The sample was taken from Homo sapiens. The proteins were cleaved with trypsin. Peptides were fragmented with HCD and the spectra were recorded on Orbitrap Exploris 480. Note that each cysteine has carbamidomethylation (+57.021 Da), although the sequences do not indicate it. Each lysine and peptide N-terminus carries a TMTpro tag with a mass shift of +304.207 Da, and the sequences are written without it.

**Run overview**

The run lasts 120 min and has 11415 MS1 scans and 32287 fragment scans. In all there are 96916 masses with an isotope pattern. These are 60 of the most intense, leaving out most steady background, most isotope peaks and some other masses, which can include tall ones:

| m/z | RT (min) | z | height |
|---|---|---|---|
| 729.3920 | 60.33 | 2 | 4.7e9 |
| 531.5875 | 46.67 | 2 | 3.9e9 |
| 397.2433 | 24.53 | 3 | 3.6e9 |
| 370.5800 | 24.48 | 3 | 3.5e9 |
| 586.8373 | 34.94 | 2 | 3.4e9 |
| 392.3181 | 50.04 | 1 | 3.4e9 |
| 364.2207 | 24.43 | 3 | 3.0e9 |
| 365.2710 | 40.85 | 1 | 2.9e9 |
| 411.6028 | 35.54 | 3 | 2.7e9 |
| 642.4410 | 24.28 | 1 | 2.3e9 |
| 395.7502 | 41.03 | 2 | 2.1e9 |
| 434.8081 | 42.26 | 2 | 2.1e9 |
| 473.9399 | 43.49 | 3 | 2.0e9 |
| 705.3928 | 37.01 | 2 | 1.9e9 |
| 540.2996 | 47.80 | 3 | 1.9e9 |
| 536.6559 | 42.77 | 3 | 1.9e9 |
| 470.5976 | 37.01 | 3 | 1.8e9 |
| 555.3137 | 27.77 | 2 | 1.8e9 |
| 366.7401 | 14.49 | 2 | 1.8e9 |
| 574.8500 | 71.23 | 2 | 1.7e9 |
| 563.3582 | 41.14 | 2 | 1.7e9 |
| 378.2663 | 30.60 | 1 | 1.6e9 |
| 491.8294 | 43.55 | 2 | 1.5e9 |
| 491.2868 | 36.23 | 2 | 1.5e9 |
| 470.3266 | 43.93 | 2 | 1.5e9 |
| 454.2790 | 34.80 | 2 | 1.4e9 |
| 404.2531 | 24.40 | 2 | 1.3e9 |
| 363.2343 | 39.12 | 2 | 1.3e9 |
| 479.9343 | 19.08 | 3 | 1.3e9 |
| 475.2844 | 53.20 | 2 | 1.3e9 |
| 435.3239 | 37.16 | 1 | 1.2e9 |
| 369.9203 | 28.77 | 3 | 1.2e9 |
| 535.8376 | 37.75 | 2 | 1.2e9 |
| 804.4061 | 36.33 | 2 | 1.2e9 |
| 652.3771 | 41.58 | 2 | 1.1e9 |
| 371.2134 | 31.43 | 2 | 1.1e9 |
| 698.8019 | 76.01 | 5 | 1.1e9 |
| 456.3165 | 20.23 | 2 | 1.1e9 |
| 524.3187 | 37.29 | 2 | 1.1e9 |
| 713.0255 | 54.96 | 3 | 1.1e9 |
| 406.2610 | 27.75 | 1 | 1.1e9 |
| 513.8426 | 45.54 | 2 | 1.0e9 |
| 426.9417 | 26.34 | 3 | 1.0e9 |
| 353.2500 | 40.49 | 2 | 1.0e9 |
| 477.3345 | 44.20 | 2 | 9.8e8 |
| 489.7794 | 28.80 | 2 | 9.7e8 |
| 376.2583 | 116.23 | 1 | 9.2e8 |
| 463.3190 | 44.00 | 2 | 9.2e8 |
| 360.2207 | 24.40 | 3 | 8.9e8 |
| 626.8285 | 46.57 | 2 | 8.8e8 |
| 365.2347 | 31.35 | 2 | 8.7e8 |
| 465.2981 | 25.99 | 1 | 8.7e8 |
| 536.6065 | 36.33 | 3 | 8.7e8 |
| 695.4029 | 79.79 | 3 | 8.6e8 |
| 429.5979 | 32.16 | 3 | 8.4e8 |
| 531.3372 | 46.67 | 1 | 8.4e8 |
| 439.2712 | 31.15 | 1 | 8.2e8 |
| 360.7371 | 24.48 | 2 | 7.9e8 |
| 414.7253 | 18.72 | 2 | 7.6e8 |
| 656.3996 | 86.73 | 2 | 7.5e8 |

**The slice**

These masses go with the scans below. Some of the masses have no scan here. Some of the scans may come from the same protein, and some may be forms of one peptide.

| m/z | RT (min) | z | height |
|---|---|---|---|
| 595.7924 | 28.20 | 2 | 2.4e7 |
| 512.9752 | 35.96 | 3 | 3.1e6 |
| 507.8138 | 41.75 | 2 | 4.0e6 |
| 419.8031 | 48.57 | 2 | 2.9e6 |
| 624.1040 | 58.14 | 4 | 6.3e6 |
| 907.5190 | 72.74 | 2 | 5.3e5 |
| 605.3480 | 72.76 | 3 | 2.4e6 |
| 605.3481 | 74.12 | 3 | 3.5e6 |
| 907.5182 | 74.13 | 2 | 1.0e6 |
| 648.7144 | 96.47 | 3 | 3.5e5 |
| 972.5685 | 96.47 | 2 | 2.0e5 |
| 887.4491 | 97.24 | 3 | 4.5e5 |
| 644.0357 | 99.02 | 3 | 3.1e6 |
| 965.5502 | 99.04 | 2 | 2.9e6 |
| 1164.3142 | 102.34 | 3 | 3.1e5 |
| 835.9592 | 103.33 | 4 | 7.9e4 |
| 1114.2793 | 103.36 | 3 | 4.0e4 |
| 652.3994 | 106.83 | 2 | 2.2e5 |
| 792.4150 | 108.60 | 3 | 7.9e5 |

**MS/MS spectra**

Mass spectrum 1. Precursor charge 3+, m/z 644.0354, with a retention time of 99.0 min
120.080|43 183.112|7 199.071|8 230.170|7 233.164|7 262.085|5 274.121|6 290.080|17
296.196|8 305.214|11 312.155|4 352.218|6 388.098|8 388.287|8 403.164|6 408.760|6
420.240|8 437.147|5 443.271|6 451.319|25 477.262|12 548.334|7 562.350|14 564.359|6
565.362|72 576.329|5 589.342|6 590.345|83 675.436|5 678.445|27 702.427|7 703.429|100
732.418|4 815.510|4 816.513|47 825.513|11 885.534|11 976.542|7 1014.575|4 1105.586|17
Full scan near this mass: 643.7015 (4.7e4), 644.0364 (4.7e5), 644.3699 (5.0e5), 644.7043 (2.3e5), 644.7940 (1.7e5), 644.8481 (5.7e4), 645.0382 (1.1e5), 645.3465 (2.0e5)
Interpretation: DGIILCEFINK [0.99]
Fragment assignments: 120.08 is Imm-F | 262.09 is internal CE-CO | 274.12 is internal LC | 290.08 is internal CE | 305.21 is tag ion | 403.16 is internal LCE | 420.24 is b1 | 437.15 is internal CEF | 451.32 is y1 | 477.26 is b2 | 548.33 is y2-NH3 | 562.35 is a3 | 565.36 is y2 | 590.35 is b3 | 675.44 is a4 | 678.45 is y3 | 703.43 is b4 | 816.51 is b5 | 825.51 is y4 | 976.54 is b6 | 1105.59 is b7

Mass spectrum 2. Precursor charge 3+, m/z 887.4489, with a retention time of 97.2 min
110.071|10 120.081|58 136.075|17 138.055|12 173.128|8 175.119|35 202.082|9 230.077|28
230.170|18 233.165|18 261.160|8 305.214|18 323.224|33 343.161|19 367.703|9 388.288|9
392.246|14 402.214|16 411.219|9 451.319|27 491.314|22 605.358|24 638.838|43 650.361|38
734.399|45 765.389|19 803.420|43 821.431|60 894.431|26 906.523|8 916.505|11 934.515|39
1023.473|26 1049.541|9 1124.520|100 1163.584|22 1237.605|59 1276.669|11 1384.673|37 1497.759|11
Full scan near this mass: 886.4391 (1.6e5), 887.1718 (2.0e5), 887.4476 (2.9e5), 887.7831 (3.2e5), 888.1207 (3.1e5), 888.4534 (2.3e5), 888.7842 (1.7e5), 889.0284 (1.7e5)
Interpretation: SVNESLN[+0.9840]NLFITEEDYQALR [0.90]; alternatively SVNESLNN[+0.9840]LFITEEDYQALR [0.05]
Fragment assignments for the first candidate: 120.08 is Imm-F | 136.08 is Imm-Y | 175.12 is y1 | 202.08 is internal N[+0.9840]N-CO | 230.08 is internal N[+0.9840]N | 233.17 is internal LF-CO | 261.16 is internal LF | 305.21 is tag ion | 343.16 is internal VNE | 392.25 is b1 | 491.31 is b2 | 605.36 is b3 | 650.36 is y5 | 734.40 is b4 | 765.39 is y6 | 803.42 is b5-H2O | 821.43 is b5 | 894.43 is y7 | 906.52 is a6 | 916.51 is b6-H2O | 934.52 is b6 | 1023.47 is y8 | 1049.54 is b7 | 1124.52 is y9 | 1163.58 is b8 | 1237.61 is y10 | 1276.67 is b9 | 1384.67 is y11 | 1497.76 is y12

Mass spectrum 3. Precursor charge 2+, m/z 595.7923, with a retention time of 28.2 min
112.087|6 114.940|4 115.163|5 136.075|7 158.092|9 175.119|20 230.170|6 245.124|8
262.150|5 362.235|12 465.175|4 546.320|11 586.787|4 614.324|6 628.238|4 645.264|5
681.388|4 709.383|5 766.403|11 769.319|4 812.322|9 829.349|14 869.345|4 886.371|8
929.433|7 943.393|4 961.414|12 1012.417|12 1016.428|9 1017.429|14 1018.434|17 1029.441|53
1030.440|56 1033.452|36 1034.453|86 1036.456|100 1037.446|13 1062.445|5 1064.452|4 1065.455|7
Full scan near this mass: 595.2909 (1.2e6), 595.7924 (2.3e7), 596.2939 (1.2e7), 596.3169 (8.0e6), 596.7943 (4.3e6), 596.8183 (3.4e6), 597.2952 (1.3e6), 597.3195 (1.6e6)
Interpretation: GPSYGM[+31.9898]SR [0.90]
Fragment assignments: 112.09 is Imm-R-NH3 | 136.08 is Imm-Y | 158.09 is y1-NH3 | 175.12 is y1 | 245.12 is y2-NH3 | 262.15 is y2 | 362.24 is b1 | 465.18 is y4-NH3 | 546.32 is b3 | 586.79 is p-H2O++ | 628.24 is y5-NH3 | 645.26 is y5 | 681.39 is a4 | 709.38 is b4 | 766.40 is b5 | 812.32 is y7-NH3 | 829.35 is y7 | 929.43 is b6

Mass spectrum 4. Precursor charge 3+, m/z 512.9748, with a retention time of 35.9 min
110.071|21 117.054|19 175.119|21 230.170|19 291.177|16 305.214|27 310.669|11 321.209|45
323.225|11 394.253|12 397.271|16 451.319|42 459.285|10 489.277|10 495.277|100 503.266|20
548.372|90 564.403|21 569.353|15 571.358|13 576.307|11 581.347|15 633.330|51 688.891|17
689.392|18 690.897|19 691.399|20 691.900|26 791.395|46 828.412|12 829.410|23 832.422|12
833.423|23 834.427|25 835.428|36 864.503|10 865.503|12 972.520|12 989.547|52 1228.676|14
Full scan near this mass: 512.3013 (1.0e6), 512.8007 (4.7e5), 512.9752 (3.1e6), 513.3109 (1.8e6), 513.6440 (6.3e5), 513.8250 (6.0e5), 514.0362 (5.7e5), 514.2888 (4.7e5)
Interpretation: RHLYDPK [0.75]
Fragment assignments: 110.07 is Imm-H | 291.18 is b2-NH3++ | 305.21 is tag ion | 451.32 is y1 | 495.28 is b5++ | 548.37 is y2 | 581.35 is b2-NH3 | 972.52 is b5-NH3 | 989.55 is b5

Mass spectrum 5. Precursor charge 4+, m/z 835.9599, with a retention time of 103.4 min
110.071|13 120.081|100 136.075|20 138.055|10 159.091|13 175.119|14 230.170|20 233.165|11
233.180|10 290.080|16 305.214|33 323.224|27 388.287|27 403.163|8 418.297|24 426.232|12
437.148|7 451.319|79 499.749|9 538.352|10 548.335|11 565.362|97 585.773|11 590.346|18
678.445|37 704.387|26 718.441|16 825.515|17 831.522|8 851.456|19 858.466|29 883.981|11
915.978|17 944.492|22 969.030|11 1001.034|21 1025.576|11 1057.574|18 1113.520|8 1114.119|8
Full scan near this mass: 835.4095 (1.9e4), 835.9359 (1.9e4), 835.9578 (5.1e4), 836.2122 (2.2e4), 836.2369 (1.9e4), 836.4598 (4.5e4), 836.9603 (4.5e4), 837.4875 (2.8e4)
Against scan 1, the neutral mass is about 1410.73 Da heavier. The peaks in common include that scan's y1, y2, y3 and y4.
Interpretation: IGN[+0.9840]NFM[+15.9949]DGLKDGIILCEFINK [0.95]
Fragment assignments: 120.08 is Imm-F | 290.08 is internal CE | 305.21 is tag ion | 403.16 is internal LCE | 418.30 is b1 | 437.15 is internal CEF | 451.32 is y1 | 548.34 is y2-NH3 | 565.36 is y2 | 590.35 is b3 | 678.45 is y3 | 704.39 is b4 | 718.44 is internal DGLK | 825.52 is y4 | 851.46 is b5 | 858.47 is b10++ | 915.98 is b11++ | 944.49 is b12++ | 1001.03 is b13++ | 1057.57 is b14++ | 1113.52 is b7 | 1114.12 is b15++

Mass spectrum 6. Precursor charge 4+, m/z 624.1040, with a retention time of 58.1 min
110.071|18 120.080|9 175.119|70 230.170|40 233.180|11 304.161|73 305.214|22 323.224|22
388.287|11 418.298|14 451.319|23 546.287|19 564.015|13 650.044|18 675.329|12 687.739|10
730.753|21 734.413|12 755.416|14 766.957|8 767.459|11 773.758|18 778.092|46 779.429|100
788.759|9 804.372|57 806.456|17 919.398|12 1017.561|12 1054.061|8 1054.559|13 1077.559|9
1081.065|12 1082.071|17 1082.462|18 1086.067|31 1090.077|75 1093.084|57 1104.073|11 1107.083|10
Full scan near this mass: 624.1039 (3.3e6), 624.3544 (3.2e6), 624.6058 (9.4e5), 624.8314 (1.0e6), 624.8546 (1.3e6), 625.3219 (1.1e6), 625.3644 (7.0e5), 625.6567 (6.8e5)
Interpretation: IEKKYDEELEER [0.99]
Fragment assignments: 175.12 is y1 | 304.16 is y2 | 305.21 is tag ion | 418.30 is b1 | 546.29 is y4 | 564.02 is b6+++ | 650.04 is b8+++ | 675.33 is y5 | 687.74 is b9+++ | 730.75 is b10+++ | 804.37 is y6 | 919.40 is y7 | 1082.46 is y8

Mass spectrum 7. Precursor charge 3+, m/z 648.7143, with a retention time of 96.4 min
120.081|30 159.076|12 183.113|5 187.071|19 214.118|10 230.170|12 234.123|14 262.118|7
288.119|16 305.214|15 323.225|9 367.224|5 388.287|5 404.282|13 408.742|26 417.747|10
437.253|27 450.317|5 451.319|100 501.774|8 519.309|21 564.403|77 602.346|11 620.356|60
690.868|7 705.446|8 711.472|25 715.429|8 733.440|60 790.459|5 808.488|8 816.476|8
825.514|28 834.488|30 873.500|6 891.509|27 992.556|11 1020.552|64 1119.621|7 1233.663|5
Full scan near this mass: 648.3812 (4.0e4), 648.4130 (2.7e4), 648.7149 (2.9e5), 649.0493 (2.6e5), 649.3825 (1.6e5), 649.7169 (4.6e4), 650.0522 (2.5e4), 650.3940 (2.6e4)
Interpretation: VDTLTGEVNFLK [0.99]
Fragment assignments: 120.08 is Imm-F | 159.08 is internal TG | 187.07 is internal GE | 214.12 is internal VN | 234.12 is internal NF-CO | 262.12 is internal NF | 288.12 is internal TGE | 305.21 is tag ion | 404.28 is b1 | 451.32 is y1 | 519.31 is b2 | 564.40 is y2 | 602.35 is b3-H2O | 620.36 is b3 | 705.45 is a4 | 711.47 is y3 | 715.43 is b4-H2O | 733.44 is b4 | 808.49 is y4-NH3 | 816.48 is b5-H2O | 825.51 is y4 | 834.49 is b5 | 873.50 is b6-H2O | 891.51 is b6 | 992.56 is a7 | 1020.55 is b7 | 1119.62 is b8 | 1233.66 is b9

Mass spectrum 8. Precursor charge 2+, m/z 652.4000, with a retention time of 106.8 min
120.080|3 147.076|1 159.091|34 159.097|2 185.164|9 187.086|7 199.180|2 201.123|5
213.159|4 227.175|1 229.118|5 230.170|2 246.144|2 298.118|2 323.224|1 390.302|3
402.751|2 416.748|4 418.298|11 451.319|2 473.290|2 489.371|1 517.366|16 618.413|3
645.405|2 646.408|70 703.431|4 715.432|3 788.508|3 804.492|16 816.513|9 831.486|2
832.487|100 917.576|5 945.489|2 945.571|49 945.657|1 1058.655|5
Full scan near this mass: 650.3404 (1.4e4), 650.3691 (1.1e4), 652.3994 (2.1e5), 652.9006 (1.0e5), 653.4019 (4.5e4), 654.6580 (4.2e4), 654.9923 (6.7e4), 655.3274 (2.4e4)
Interpretation: LVEWIIVQ [0.99]
Fragment assignments: 147.08 is y1 | 159.09 is Imm-W | 185.16 is internal IV-CO | 199.18 is internal II-CO | 213.16 is internal IV | 227.18 is internal II | 229.12 is y2-NH3 | 246.14 is y2 | 390.30 is a1 | 418.30 is b1 | 489.37 is a2 | 517.37 is b2 | 618.41 is a3 | 646.41 is b3 | 804.49 is a4 | 832.49 is b4 | 917.58 is a5 | 945.57 is b5 | 1058.66 is b6

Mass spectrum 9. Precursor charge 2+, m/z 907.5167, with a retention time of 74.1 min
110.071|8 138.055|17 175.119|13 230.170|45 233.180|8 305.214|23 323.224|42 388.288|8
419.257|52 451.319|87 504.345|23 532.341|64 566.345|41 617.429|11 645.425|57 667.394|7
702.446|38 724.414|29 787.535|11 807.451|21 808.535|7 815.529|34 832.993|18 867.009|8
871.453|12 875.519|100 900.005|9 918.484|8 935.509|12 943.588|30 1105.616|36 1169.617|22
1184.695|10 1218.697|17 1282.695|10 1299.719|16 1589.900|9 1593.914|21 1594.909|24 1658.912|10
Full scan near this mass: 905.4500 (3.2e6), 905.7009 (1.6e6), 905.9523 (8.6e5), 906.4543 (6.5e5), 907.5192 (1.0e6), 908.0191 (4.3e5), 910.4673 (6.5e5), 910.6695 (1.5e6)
Interpretation: NIIGLQM[+15.9949]GTN[+0.9840]K [0.99]
Fragment assignments: 305.21 is tag ion | 419.26 is b1 | 451.32 is y1 | 504.35 is a2 | 532.34 is b2 | 566.35 is y2 | 617.43 is a3 | 645.43 is b3 | 667.39 is y3 | 702.45 is b4 | 724.41 is y4 | 787.54 is a5 | 807.45 is y5-CH4SO | 815.53 is b5 | 871.45 is y5 | 875.52 is p-CH4SO++ | 935.51 is y6-CH4SO | 943.59 is b6 | 1105.62 is y8-CH4SO | 1169.62 is y8 | 1184.70 is b9-CH4SO | 1218.70 is y9-CH4SO | 1282.70 is y9 | 1299.72 is b10-CH4SO

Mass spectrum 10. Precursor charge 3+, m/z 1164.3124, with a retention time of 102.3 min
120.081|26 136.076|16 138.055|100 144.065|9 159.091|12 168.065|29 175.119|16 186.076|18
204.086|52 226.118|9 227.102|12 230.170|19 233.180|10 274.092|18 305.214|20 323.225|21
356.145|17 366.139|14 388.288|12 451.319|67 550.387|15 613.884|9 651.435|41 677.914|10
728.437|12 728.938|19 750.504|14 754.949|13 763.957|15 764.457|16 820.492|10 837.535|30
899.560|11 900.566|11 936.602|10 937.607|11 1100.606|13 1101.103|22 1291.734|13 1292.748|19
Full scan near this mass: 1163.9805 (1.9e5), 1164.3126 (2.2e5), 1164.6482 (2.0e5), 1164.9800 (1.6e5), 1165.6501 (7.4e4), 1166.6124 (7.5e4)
Interpretation: RPLIDQ[+0.9840]VVQTALSETQDPEEVSVTVK [0.75]; alternatively RPLIDQVVQ[+0.9840]TALSETQDPEEVSVTVK [0.15]
Fragment assignments for the first candidate: 305.21 is tag ion | 356.15 is internal PEE | 451.32 is y1 | 550.39 is y2 | 613.88 is b8++ | 651.44 is y3 | 677.91 is b9++ | 728.44 is b10++ | 728.94 is b10++ isotope | 750.50 is y4 | 754.95 is b11-H2O++ | 763.96 is b11++ | 764.46 is b11++ isotope | 820.49 is b12++ | 837.54 is y5 | 899.56 is b5 | 900.57 is b5 isotope | 936.60 is y6 | 937.61 is y6 isotope | 1100.61 is b17++ | 1101.10 is b17++ isotope | 1291.73 is y9 | 1292.75 is y9 isotope

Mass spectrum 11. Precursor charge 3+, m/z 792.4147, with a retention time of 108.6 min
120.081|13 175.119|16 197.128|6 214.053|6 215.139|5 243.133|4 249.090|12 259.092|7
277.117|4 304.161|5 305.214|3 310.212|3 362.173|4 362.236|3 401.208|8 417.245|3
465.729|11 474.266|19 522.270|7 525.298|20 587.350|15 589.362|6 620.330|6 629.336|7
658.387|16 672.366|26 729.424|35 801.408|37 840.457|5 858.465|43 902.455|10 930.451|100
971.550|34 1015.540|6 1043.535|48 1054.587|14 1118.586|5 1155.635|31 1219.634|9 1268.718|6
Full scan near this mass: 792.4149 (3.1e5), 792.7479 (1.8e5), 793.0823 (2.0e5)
Interpretation: GYFEELITM[+15.9949]LEAALGLER [0.90]
Fragment assignments: 120.08 is Imm-F | 175.12 is y1 | 197.13 is internal IT-H2O | 215.14 is internal IT | 243.13 is internal EL | 249.09 is internal TM[+15.9949] | 259.09 is internal EE | 277.12 is internal FE | 304.16 is y2 | 305.21 is tag ion | 362.17 is internal ITM[+15.9949] | 362.24 is b1 | 417.25 is y3 | 474.27 is y4 | 525.30 is b2 | 587.35 is y5 | 658.39 is y6 | 672.37 is b3 | 729.42 is y7 | 801.41 is b4 | 840.46 is y8-H2O | 858.47 is y8 | 902.46 is a5 | 930.45 is b5 | 971.55 is y9 | 1015.54 is a6 | 1043.54 is b6 | 1054.59 is y10-CH4SO | 1118.59 is y10 | 1155.64 is y11-CH4SO | 1219.63 is y11 | 1268.72 is y12-CH4SO

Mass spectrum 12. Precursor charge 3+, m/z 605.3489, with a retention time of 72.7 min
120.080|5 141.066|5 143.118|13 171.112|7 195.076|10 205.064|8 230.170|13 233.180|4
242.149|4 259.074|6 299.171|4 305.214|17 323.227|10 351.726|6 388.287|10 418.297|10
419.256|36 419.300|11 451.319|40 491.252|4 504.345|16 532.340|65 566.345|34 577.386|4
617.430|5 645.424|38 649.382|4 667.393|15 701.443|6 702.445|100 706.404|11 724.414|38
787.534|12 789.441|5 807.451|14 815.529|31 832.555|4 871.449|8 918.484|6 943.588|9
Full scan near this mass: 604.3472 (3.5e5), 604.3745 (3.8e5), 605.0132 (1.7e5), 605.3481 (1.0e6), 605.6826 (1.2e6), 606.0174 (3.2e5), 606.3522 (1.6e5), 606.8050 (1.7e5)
Same neutral mass as scan 9, at another charge. The peaks in common include scan 9's b4, b5, b6, y1, y2, y3, y4 and y5.
Interpretation: NIIGLQM[+15.9949]GTN[+0.9840]K [0.99]
Fragment assignments: 143.12 is internal IG-CO | 171.11 is internal IG | 205.06 is internal M[+15.9949]G | 242.15 is internal LQ | 299.17 is internal GLQ | 305.21 is tag ion | 419.26 is b1 | 451.32 is y1 | 491.25 is y6-H2O++ | 504.35 is a2 | 532.34 is b2 | 566.35 is y2 | 617.43 is a3 | 645.42 is b3 | 649.38 is y3-H2O | 667.39 is y3 | 702.45 is b4 | 706.40 is y4-H2O | 724.41 is y4 | 787.53 is a5 | 807.45 is y5-CH4SO | 815.53 is b5 | 871.45 is y5 | 943.59 is b6

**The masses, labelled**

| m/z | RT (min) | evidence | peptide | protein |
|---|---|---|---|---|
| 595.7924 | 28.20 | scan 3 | GPSYGM[+31.9898]SR | TAGLN |
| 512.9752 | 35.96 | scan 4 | RHLYDPK (uncertain) | CNN1 (or a close relative), if the peptide is right |
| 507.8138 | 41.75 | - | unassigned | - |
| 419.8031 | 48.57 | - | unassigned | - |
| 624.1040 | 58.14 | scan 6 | IEKKYDEELEER | TAGLN |
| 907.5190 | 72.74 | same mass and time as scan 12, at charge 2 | NIIGLQM[+15.9949]GTN[+0.9840]K | CNN1 |
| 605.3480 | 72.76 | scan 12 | NIIGLQM[+15.9949]GTN[+0.9840]K | CNN1 |
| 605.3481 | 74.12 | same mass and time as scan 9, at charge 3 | NIIGLQM[+15.9949]GTN[+0.9840]K | CNN1 |
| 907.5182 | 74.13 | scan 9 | NIIGLQM[+15.9949]GTN[+0.9840]K | CNN1 |
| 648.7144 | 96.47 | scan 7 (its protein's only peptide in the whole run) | VDTLTGEVNFLK | KRT77 (or a close relative), a contaminant (rests on one peptide) |
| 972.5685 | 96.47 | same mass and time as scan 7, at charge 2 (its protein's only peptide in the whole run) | VDTLTGEVNFLK | KRT77 (or a close relative), a contaminant (rests on one peptide) |
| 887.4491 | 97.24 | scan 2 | SVNESLN[+0.9840]NLFITEEDYQALR (site uncertain) | CLTC |
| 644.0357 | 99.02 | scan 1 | DGIILCEFINK | CNN1 |
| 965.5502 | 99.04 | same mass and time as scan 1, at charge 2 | DGIILCEFINK | CNN1 |
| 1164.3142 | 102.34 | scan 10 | RPLIDQ[+0.9840]VVQTALSETQDPEEVSVTVK (site uncertain) | CLTC |
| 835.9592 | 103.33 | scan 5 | IGN[+0.9840]NFM[+15.9949]DGLKDGIILCEFINK | CNN1 |
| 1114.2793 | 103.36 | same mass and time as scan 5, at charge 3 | IGN[+0.9840]NFM[+15.9949]DGLKDGIILCEFINK | CNN1 |
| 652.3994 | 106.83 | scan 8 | LVEWIIVQ | TAGLN |
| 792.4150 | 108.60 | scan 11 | GYFEELITM[+15.9949]LEAALGLER | CLTC |

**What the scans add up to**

- Scans 1, 5, 9 and 12: 3 peptides of Calponin-1 (CNN1, P51911). These scans cover residues 46-66 and 162-172 of its 297 residues. Scan 4 may belong here too.
- Scans 2, 10 and 11: 3 peptides of Clathrin heavy chain 1 (CLTC, Q00610). These scans cover residues 968-993, 1294-1311 and 1462-1481 of its 1675 residues.
- Scans 3, 6 and 8: 3 peptides of Transgelin (TAGLN, Q01995). These scans cover residues 5-12 and 18-37 of its 201 residues.